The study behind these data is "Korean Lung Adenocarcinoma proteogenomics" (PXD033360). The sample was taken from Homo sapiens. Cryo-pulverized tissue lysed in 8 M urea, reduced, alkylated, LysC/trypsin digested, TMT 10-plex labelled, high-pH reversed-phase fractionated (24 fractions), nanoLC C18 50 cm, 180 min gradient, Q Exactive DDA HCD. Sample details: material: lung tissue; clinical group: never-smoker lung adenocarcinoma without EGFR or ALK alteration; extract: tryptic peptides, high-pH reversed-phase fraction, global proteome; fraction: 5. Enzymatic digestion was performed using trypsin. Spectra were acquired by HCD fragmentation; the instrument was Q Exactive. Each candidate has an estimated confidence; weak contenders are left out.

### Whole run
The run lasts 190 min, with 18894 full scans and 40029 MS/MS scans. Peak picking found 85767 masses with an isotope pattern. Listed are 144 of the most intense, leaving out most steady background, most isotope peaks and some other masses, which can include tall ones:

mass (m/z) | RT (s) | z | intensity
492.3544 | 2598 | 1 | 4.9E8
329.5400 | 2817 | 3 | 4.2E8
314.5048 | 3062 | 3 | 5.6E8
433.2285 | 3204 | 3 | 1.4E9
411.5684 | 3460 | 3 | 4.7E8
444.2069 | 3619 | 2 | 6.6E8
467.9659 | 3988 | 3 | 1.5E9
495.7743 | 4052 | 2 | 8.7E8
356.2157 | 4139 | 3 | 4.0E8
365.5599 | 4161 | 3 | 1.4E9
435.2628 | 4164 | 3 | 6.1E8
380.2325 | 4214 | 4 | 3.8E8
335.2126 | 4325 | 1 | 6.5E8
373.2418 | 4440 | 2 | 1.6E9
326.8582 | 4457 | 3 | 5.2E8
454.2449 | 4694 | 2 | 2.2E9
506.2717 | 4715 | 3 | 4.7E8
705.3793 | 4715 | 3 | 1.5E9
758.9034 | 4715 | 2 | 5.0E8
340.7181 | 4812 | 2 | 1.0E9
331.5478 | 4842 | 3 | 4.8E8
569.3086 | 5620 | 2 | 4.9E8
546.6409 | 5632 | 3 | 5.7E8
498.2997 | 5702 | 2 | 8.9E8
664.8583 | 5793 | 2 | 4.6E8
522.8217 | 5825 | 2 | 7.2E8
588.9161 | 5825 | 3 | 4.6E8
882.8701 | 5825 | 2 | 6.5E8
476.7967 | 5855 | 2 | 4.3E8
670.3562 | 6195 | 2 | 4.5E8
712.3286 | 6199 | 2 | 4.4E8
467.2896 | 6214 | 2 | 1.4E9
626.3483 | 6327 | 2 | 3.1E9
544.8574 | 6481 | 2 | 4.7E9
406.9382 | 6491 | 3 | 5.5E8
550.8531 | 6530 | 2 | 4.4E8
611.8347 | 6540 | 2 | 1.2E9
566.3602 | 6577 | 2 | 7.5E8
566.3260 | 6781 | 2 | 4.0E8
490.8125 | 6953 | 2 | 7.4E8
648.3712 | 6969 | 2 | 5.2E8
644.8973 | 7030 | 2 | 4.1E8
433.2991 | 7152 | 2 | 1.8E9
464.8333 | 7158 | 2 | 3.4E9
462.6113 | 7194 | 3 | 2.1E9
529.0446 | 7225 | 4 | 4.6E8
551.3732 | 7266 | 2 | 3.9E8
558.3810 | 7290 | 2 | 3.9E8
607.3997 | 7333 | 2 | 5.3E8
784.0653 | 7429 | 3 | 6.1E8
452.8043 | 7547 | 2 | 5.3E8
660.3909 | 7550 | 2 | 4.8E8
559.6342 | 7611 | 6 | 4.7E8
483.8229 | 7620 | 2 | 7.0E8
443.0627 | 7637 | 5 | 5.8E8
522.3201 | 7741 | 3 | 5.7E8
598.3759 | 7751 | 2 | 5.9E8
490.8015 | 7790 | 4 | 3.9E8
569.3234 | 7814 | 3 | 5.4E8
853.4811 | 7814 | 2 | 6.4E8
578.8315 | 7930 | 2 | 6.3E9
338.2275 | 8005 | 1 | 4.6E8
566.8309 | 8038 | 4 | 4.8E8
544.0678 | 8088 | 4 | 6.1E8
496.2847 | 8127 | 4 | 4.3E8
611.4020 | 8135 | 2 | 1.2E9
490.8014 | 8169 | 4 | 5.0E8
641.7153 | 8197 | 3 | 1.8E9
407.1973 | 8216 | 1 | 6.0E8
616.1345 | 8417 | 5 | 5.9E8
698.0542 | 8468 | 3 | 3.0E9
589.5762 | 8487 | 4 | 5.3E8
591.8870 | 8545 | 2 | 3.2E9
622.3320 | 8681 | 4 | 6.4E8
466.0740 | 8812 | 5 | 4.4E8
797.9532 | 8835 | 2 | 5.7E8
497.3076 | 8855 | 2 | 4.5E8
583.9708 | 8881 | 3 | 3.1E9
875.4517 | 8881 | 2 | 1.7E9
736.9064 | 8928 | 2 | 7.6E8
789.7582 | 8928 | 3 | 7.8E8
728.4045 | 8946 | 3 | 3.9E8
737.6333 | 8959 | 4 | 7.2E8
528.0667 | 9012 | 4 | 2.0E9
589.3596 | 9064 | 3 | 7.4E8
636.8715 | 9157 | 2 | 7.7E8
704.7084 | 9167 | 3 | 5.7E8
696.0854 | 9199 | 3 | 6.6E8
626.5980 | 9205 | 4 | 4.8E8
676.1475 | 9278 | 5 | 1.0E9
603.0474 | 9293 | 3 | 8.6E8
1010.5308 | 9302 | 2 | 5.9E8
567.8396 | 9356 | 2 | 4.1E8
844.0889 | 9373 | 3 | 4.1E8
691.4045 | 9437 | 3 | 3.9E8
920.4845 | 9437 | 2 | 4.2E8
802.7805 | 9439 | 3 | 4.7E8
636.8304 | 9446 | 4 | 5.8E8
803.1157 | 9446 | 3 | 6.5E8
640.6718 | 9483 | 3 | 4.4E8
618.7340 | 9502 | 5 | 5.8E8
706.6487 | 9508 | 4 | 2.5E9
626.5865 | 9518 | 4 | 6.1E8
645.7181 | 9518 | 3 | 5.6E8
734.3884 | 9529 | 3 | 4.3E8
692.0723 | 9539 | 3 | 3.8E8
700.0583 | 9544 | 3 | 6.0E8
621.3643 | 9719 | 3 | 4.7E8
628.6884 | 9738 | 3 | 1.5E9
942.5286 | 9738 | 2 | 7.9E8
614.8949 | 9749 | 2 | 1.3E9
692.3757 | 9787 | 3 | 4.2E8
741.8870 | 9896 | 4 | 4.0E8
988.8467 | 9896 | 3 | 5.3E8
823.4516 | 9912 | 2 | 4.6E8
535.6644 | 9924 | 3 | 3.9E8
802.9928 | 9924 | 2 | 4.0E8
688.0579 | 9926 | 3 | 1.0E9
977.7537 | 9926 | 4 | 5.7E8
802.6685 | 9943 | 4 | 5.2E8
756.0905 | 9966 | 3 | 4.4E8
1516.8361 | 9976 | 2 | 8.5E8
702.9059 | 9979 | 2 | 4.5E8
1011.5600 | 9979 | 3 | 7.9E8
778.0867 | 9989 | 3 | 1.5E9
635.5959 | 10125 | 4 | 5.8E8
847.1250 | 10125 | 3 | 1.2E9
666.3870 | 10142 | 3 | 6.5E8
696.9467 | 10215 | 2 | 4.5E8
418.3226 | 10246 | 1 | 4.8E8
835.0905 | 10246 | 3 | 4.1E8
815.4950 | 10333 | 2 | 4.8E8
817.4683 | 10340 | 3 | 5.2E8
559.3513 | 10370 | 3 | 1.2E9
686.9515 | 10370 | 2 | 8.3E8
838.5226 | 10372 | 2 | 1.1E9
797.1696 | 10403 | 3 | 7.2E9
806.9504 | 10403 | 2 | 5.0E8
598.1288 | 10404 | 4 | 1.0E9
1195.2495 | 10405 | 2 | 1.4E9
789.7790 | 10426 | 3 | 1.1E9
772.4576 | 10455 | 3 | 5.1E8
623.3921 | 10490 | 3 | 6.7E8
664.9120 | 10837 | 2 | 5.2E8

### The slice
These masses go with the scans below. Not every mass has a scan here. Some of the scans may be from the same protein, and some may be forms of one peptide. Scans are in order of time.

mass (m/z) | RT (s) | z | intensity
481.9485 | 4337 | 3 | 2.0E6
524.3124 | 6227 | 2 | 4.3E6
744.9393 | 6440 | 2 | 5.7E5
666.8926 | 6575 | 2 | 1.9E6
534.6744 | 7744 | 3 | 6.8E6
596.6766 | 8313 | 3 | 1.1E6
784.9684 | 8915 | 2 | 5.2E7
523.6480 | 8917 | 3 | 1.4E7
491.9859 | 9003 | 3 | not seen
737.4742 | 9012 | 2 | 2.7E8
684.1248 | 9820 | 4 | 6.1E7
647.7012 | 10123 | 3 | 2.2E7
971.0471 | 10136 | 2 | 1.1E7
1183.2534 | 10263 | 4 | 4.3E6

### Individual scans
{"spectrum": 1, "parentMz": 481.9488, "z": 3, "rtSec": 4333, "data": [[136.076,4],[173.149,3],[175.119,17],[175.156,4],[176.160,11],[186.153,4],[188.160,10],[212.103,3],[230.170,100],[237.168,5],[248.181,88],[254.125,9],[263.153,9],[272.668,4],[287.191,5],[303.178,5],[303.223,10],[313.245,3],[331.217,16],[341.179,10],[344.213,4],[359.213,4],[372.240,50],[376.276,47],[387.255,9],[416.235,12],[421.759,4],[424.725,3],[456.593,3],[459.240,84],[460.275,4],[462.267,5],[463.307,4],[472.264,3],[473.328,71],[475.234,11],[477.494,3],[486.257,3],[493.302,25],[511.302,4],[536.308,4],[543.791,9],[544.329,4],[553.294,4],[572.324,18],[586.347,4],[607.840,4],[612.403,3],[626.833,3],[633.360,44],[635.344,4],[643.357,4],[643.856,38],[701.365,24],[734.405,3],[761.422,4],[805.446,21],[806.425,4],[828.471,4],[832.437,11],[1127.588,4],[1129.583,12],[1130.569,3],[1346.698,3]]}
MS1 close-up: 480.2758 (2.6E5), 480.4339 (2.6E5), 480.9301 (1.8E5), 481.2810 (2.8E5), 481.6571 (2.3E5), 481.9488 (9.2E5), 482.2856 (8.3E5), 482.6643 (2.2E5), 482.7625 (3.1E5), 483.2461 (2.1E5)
Peaks accounted for: y1 +K(tmt) 376.28; y2 +P 473.33; y2²⁺ 237.17; y4²⁺ +NR 372.24; y6²⁺ +IE 493.30; b1 +(tmt)-N 344.21; b2 +D 459.24; b3 +I 572.32; b4 +E 701.37; b6²⁺ +NR 486.26; y3-NH3 612.40; a3 544.33; cleaved tag 230.17
Candidate: (tmt)-NDIENRPK(tmt) - moderate
Source protein: Caspase recruitment domain-containing protein 11 (CARD11, Q9BXL7), if the peptide is right

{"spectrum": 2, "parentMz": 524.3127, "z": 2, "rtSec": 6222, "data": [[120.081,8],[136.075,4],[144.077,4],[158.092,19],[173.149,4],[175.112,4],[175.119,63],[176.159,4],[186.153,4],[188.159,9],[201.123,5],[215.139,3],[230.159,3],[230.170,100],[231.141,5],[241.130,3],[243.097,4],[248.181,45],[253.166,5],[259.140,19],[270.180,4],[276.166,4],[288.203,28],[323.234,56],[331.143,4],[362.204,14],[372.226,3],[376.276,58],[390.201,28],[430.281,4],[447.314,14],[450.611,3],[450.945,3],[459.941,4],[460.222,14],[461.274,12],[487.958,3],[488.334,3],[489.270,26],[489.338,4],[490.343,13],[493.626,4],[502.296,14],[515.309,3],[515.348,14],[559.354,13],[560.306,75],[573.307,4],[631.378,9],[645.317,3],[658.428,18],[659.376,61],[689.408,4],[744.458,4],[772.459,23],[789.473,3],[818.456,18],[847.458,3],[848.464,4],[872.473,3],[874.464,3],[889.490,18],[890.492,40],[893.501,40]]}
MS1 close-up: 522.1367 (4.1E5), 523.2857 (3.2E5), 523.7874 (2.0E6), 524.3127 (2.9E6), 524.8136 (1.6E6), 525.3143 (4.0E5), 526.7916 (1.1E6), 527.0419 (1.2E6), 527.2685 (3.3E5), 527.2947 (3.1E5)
Peaks accounted for: y1 +R 175.12; y2 +T 276.17; y5 +AVL 559.35; y6 +V 658.43; b1 +(tmt)-C(cam) 390.20; b2 +V 489.27; b3 +A 560.31; b4 +V 659.38; b5 +L 772.46; y1-NH3 158.09; y2-NH3 259.14; y3-NH3 372.23; a1 362.20; a2 461.27; a4 631.38; precursor-H2O²⁺ 515.31; int(VAV) 270.18; cleaved tag 230.17
Candidate: (tmt)-C(cam)VAVLTR - very high
Source protein: DnaJ homolog subfamily C member 13 (DNAJC13, O75165)

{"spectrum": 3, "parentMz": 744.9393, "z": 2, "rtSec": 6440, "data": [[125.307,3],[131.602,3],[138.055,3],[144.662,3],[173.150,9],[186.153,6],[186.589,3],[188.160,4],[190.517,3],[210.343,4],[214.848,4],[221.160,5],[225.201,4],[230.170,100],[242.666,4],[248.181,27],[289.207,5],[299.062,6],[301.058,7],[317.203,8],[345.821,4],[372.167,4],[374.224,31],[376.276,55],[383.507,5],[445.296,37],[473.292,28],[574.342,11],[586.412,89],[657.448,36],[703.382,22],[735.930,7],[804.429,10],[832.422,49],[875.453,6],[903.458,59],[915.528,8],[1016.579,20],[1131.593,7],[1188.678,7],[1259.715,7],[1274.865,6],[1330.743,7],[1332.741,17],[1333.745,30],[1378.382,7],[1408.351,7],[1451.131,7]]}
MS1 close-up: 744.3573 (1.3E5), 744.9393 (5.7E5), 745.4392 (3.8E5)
Peaks accounted for: y1 +K(tmt) 376.28; y3 +PL 586.41; y4 +A 657.45; y6 +EE 915.53; y7 +T 1016.58; b1 +(tmt)-S 317.20; b2 +G 374.22; b3 +V 473.29; b4 +T 574.34; b5 +E 703.38; b6 +E 832.42; b7 +A 903.46; a1 289.21; a3 445.30; a6 804.43; precursor-H2O²⁺ 735.93; cleaved tag 230.17
Candidate: (tmt)-SGVTEEAPLK(tmt) - very high
Source protein: Alpha-1-antitrypsin (SERPINA1, P01009)

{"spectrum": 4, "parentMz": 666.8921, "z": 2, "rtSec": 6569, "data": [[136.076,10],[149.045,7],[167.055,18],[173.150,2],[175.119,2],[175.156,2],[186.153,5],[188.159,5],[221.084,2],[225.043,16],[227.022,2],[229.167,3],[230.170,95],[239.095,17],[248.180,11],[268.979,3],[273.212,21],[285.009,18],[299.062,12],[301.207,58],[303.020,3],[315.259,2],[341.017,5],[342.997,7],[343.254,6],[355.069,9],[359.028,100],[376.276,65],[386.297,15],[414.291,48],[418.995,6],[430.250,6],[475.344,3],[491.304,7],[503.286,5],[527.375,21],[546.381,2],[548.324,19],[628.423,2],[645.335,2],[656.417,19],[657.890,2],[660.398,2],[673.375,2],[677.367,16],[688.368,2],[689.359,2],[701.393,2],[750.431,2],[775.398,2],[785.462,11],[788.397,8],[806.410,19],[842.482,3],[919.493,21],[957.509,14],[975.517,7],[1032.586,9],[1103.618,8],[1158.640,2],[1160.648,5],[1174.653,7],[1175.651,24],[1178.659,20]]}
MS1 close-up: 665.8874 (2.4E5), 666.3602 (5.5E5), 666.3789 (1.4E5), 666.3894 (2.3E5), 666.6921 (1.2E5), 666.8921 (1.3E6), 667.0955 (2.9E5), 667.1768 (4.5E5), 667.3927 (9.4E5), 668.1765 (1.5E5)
Peaks accounted for: y1 +K(tmt) 376.28; y2 +D 491.30; y3 +G 548.32; y4 +E 677.37; y5 +E 806.41; y6 +I 919.49; y7 +I 1032.59; b1 +(tmt)-A 301.21; b2 +I 414.29; b3 +I 527.38; b4 +E 656.42; b5 +E 785.46; b6 +G 842.48; b7 +D 957.51; y5-H2O 788.40; a1 273.21; a2 386.30; a4 628.42; precursor-H2O²⁺ 657.89; cleaved tag 230.17
Candidate: (tmt)-AIIEEGDK(tmt) - very high
Source protein: DnaJ homolog subfamily C member 13 (DNAJC13, O75165)

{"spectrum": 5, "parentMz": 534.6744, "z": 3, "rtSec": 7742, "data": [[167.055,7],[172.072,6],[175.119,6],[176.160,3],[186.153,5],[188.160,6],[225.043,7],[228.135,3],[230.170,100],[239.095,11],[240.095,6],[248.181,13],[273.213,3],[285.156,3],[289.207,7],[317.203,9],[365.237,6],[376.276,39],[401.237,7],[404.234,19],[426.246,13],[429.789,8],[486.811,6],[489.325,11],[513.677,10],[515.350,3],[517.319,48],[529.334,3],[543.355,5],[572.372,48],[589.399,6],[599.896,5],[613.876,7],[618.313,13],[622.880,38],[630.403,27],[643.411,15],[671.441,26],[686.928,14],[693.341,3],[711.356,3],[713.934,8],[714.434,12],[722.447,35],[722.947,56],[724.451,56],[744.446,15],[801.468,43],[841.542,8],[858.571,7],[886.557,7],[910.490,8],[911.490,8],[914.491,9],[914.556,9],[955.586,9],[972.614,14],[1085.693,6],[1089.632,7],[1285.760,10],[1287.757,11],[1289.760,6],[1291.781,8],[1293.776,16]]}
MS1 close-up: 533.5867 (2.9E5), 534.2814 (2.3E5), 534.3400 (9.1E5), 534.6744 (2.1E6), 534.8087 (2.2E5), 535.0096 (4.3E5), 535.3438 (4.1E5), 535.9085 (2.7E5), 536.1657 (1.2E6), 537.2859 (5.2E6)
Peaks accounted for: y1 +K(tmt) 376.28; y3 +GR 589.40; y6 +GLV 858.57; y6²⁺ 429.79; y7 +N 972.61; y7²⁺ 486.81; y8 +I 1085.69; y8²⁺ 543.36; y9²⁺ +L 599.90; y10²⁺ +S 643.41; b1 +(tmt)-S 317.20; b2 +S 404.23; b3 +L 517.32; b4 +I 630.40; b5 +N 744.45; b6 +G 801.47; b7 +L 914.56; b10²⁺ +VGR 613.88; y2-NH3 515.35; y3-NH3 572.37; y4-NH3 671.44; y6-NH3 841.54; y7-NH3 955.59; a1 289.21; a3 489.33; a7 886.56; int(NG) 172.07; int(IN) 228.14; int(ING) 285.16; cleaved tag 230.17
Candidate: (tmt)-SSLINGLVGRK(tmt) - very high
Source protein: Guanine nucleotide-binding protein-like 1 (GNL1, P36915)

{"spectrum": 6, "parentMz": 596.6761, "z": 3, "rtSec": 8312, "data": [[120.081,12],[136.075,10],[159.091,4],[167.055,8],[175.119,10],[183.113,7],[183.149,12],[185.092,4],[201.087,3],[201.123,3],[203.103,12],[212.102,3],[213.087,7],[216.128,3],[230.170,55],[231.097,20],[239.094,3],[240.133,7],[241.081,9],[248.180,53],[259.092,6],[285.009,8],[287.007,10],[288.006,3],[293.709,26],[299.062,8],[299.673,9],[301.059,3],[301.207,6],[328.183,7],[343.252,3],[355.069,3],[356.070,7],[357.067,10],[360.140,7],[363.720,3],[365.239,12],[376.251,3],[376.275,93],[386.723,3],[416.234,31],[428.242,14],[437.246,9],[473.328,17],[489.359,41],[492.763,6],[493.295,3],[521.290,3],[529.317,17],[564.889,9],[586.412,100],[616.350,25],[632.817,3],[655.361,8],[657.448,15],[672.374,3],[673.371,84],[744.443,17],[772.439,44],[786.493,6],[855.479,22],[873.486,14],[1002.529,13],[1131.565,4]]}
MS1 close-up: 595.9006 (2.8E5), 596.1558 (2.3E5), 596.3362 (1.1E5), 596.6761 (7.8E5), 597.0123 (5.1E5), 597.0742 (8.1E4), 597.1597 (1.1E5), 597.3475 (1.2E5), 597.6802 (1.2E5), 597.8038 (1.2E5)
Relative to scan 3, this peptide measures about 299.14 Da heavier. The peaks in common include that scan's y1, y3 and y4. Shifted by that mass: scan 3's b1 to 616.35 (b4 here), b2 to 673.37 (b5 here), b3 to 772.44 (b6 here), b4 to 873.49 (b7 here), b5 to 1002.53 (b8 here).
Peaks accounted for: y1 +K(tmt) 376.28; y2 +L 489.36; y3 +P 586.41; y3²⁺ 293.71; y4 +A 657.45; y5 +E 786.49; b1 +(tmt)-A 301.21; b2 +D 416.23; b3 +L 529.32; b4 +S 616.35; b5 +G 673.37; b6 +V 772.44; b7 +T 873.49; b8 +E 1002.53; b9 +E 1131.57; b5-H2O 655.36; b7-H2O 855.48; a6 744.44; int(LS-H2O) 183.11; int(EA) 201.09; int(LS) 201.12; int(TE-CO) 203.10; int(TE-H2O) 213.09; int(TE) 231.10; int(EE-H2O) 241.08; int(EE) 259.09; int(TEE) 360.14; cleaved tag 230.17
Candidate: (tmt)-ADLSGVTEEAPLK(tmt) - very high
Source protein: Alpha-1-antitrypsin (SERPINA1, P01009)

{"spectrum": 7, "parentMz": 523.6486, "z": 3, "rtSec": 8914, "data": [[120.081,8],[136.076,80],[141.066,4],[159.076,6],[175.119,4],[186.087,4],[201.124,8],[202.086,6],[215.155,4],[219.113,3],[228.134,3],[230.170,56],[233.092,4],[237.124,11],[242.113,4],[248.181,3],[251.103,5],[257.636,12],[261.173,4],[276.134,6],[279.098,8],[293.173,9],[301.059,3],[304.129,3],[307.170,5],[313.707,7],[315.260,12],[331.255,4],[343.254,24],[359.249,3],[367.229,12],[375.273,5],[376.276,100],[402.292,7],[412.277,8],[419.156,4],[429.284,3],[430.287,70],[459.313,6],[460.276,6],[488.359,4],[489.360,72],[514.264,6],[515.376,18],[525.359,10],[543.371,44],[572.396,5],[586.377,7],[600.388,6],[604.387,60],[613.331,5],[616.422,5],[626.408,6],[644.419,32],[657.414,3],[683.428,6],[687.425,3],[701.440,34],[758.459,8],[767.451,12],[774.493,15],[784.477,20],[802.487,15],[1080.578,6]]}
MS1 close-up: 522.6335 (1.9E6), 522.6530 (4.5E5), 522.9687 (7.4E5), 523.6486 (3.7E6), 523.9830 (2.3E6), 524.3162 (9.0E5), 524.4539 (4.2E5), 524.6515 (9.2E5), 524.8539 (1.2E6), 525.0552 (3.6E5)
Peaks accounted for: y1 +K(tmt) 376.28; y2 +L 489.36; y3 +D 604.39; y4 +Y 767.45; b1 +(tmt)-L 343.25; b2 +S 430.29; b3 +I 543.37; b4 +T 644.42; b5 +G 701.44; b6 +T 802.49; b8 +YD 1080.58; y1-NH3 359.25; y3-H2O 586.38; b2-H2O 412.28; b3-H2O 525.36; b4-H2O 626.41; b5-H2O 683.43; b6-H2O 784.48; a1 315.26; a2 402.29; a3 515.38; a4 616.42; a6 774.49; int(TG-H2O) 141.07; int(TG) 159.08; int(SI) 201.12; int(YD-CO) 251.10; int(YD) 279.10; Imm-Y 136.08; cleaved tag 230.17
Candidate: (tmt)-LSITGTYDLK(tmt) - very high
Source protein: Alpha-1-antitrypsin (SERPINA1, P01009)

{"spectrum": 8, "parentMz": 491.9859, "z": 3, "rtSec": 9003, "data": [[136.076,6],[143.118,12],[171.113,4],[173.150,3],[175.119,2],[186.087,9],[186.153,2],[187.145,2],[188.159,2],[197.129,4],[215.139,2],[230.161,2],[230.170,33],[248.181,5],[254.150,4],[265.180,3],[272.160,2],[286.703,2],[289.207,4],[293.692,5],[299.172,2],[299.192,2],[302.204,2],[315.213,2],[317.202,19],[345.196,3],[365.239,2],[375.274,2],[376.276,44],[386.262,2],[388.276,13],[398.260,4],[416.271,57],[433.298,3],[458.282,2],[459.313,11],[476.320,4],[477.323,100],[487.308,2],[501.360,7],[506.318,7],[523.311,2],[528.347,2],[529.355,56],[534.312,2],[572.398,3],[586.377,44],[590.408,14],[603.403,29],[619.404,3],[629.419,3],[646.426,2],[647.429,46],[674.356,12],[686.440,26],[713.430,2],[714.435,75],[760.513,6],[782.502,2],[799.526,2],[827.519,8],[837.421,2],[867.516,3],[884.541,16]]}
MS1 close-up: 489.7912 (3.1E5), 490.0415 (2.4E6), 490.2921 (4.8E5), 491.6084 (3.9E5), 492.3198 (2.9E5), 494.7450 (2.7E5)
Peaks accounted for: y1 +K(tmt) 376.28; y2 +T 477.32; y3 +I 590.41; y4 +G 647.43; y5 +L 760.51; b1 +(tmt)-S 317.20; b2 +V 416.27; b3 +L 529.36; b4 +G 586.38; b5 +Q 714.44; b6 +L 827.52; b7 +G 884.54; y2-H2O 459.31; y2-H2O²⁺ 230.16; y3-H2O 572.40; y3-H2O²⁺ 286.70; y4-H2O 629.42; y4-H2O²⁺ 315.21; b2-H2O 398.26; b7-NH3 867.52; a1 289.21; a2 388.28; a3 501.36; a5 686.44; a6 799.53; int(LG-CO) 143.12; int(LG) 171.11; int(GQ) 186.09; int(IT-CO) 187.15; int(IT-H2O) 197.13; int(IT) 215.14; int(GIT-H2O) 254.15; int(GIT) 272.16; int(LGQ) 299.17; cleaved tag 230.17
Candidate: (tmt)-SVLGQLGITK(tmt) - very high
Source protein: Alpha-1-antitrypsin (SERPINA1, P01009)

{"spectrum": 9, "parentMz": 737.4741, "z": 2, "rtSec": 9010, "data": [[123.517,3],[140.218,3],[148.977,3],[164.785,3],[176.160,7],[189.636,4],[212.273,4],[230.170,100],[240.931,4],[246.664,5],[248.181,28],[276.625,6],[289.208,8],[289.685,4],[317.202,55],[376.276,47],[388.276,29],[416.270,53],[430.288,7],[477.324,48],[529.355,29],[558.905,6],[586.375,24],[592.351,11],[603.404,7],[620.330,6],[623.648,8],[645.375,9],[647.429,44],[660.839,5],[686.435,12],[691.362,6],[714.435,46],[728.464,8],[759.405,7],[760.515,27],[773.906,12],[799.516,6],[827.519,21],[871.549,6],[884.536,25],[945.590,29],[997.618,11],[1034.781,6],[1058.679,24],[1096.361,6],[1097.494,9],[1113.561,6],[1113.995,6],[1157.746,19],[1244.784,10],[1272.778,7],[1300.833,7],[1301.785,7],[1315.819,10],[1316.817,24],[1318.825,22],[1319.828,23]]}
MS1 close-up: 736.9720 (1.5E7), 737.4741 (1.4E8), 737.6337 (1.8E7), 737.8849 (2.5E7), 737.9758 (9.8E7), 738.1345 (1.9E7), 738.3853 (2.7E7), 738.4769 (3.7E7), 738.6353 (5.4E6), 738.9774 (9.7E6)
Same neutral mass as scan 8, in a different charge state and at about the same time. Recurring here: scan 8's b4, b5, b6, b7, y1, y2, y4 and y5.
Peaks accounted for: y1 +K(tmt) 376.28; y2 +T 477.32; y4 +GI 647.43; y5 +L 760.52; y7 +GQ 945.59; y8 +L 1058.68; y9 +V 1157.75; b1 +(tmt)-S 317.20; b2 +V 416.27; b3 +L 529.36; b4 +G 586.38; b5 +Q 714.44; b6 +L 827.52; b7 +G 884.54; b8 +I 997.62; y6-NH3 871.55; a1 289.21; a2 388.28; a5 686.44; precursor-H2O²⁺ 728.46; cleaved tag 230.17
Candidate: (tmt)-SVLGQLGITK(tmt) - very high
Source protein: Alpha-1-antitrypsin (SERPINA1, P01009)

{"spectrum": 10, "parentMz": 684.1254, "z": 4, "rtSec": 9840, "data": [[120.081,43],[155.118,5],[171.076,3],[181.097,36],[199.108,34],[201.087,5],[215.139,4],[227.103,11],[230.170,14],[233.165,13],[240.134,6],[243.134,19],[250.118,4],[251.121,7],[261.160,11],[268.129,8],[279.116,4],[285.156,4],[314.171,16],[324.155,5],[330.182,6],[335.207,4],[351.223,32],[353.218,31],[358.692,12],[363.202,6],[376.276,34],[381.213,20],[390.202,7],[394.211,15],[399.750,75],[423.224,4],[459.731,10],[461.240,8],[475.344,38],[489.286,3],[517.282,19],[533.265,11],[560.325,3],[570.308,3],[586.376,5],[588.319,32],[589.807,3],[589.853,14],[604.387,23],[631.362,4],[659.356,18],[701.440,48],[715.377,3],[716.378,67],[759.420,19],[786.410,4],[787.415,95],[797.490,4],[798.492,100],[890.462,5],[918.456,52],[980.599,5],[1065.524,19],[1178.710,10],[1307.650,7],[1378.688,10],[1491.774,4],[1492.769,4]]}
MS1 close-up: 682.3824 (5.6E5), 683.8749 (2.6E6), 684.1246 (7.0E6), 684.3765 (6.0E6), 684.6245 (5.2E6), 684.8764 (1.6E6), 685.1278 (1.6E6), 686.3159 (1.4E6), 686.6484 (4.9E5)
Peaks accounted for: y1 +K(tmt) 376.28; y2 +V 475.34; y3 +E 604.39; y4 +P 701.44; y4²⁺ 351.22; y5 +P 798.49; y5²⁺ 399.75; b3 +(tmt)-GTE 517.28; b4 +A 588.32; b5 +A 659.36; b6 +G 716.38; b7 +A 787.42; b8 +M 918.46; b9 +F 1065.52; b11 +LE 1307.65; b12 +A 1378.69; b13 +I 1491.77; y3-H2O 586.38; y7-H2O 980.60; b4-H2O 570.31; a3 489.29; a4 560.33; a5 631.36; a7 759.42; a8 890.46; int(PE-CO) 199.11; int(EA) 201.09; int(LE-CO) 215.14; int(PE) 227.10; int(FL-CO) 233.17; int(LE) 243.13; int(MF-CO) 251.12; int(FL) 261.16; int(MF) 279.12; int(LEA) 314.17; int(PPE) 324.16; int(FLE) 390.20; int(PPEV) 423.22; int(FLEA) 461.24; Imm-F 120.08; cleaved tag 230.17; b13 iso1 1492.77
Candidate: (tmt)-GTEAAGAMFLEAIPM(ox)SIPPEVK(tmt) - high
Source protein: Alpha-1-antitrypsin (SERPINA1, P01009)

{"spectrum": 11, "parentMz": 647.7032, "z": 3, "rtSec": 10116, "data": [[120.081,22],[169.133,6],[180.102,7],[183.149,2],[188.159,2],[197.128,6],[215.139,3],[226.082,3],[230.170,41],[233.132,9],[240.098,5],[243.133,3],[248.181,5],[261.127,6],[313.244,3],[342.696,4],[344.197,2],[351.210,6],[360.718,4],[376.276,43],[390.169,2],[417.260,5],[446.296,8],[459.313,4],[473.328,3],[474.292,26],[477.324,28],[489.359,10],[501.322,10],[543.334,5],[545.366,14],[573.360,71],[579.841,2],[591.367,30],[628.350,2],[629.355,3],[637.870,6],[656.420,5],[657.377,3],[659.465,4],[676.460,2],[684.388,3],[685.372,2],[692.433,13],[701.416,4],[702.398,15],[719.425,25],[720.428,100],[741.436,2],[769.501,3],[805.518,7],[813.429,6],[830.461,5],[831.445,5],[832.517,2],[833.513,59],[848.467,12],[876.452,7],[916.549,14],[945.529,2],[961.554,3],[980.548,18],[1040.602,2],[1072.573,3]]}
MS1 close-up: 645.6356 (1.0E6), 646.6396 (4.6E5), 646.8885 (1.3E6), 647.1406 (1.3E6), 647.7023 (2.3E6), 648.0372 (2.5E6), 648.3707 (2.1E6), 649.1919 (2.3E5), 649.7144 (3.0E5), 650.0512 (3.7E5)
Peaks accounted for: y1 +K(tmt) 376.28; y2 +T 477.32; y3 +N 591.37; y4 +Q 719.43; y5 +E 848.47; y6 +I 961.55; b2 +(tmt)-PF 474.29; b3 +V 573.36; b4 +F 720.43; b5 +L 833.51; b6 +M(ox) 980.55; y2-H2O 459.31; y4-H2O 701.42; y4-NH3 702.40; y4-H2O²⁺ 351.21; y5-H2O 830.46; y5-NH3 831.45; b6-CH4SO 916.55; a2 446.30; a3 545.37; a4 692.43; a5 805.52; int(IE-CO) 215.14; int(LM(ox)-CO) 233.13; int(IE) 243.13; int(LM(ox)) 261.13; int(M(ox)IE) 390.17; Imm-F 120.08; cleaved tag 230.17
Candidate: (tmt)-PFVFLM(ox)IEQNTK(tmt) - very high
Source protein: Alpha-1-antitrypsin (SERPINA1, P01009)

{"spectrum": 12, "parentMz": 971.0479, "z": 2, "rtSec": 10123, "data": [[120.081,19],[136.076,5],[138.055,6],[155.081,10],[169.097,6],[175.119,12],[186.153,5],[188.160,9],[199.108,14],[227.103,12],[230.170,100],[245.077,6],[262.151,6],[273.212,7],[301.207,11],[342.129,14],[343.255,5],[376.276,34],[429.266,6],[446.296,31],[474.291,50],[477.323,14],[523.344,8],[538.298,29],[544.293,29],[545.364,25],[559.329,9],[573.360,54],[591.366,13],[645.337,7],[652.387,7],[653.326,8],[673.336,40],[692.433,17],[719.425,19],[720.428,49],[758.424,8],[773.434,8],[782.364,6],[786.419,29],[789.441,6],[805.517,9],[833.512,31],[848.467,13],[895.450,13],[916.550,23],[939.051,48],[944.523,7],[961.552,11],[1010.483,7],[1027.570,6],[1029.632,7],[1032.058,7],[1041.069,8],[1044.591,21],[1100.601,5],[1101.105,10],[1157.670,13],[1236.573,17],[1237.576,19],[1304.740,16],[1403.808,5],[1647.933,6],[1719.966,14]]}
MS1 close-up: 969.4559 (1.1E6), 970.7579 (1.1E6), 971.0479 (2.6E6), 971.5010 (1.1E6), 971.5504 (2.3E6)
Same neutral mass as scan 11, at another charge and at about the same time. Shared peaks include that scan's b4, b5, y1, y2, y3, y4, y5 and y6.
Peaks accounted for: y1 +K(tmt) 376.28; y2 +T 477.32; y3 +N 591.37; y4 +Q 719.43; y5 +E 848.47; y6 +I 961.55; b2 +(tmt)-PF 474.29; b3 +V 573.36; b4 +F 720.43; b5 +L 833.51; y6-NH3 944.52; y7-CH4SO 1044.59; y8-CH4SO 1157.67; y9-CH4SO 1304.74; y10-CH4SO 1403.81; b6-CH4SO 916.55; b7-CH4SO 1029.63; a2 446.30; a3 545.36; a4 692.43; a5 805.52; precursor-CH4SO²⁺ 939.05; Imm-F 120.08; cleaved tag 230.17
Candidate: (tmt)-PFVFLM(ox)IEQNTK(tmt) - very high
Source protein: Alpha-1-antitrypsin (SERPINA1, P01009)

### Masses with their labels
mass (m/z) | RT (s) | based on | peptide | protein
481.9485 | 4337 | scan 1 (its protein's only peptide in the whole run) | (tmt)-NDIENRPK(tmt) (uncertain) | CARD11, if the peptide is right (rests on one peptide)
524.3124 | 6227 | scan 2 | (tmt)-C(cam)VAVLTR | DNAJC13
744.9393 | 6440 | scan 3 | (tmt)-SGVTEEAPLK(tmt) | SERPINA1
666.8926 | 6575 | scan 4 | (tmt)-AIIEEGDK(tmt) | DNAJC13
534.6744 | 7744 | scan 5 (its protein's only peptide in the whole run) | (tmt)-SSLINGLVGRK(tmt) | GNL1 (rests on one peptide)
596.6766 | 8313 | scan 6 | (tmt)-ADLSGVTEEAPLK(tmt) | SERPINA1
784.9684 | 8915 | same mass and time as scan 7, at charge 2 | (tmt)-LSITGTYDLK(tmt) | SERPINA1
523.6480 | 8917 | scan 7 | (tmt)-LSITGTYDLK(tmt) | SERPINA1
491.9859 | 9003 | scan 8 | (tmt)-SVLGQLGITK(tmt) | SERPINA1
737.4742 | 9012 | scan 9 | (tmt)-SVLGQLGITK(tmt) | SERPINA1
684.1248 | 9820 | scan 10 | (tmt)-GTEAAGAMFLEAIPM(ox)SIPPEVK(tmt) | SERPINA1
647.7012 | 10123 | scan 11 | (tmt)-PFVFLM(ox)IEQNTK(tmt) | SERPINA1
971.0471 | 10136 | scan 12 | (tmt)-PFVFLM(ox)IEQNTK(tmt) | SERPINA1
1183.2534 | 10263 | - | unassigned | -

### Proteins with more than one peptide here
- Scans 2 and 4: 2 peptides of DnaJ homolog subfamily C member 13 (DNAJC13, O75165). These scans cover residues 587-594 and 1456-1462 of its 2243 residues.
- Scans 3, 6, 7, 8, 9, 10, 11 and 12: 6 peptides of Alpha-1-antitrypsin (SERPINA1, P01009). These scans cover residues 315-334, 340-352, 368-389 and 393-404 of its 418 residues.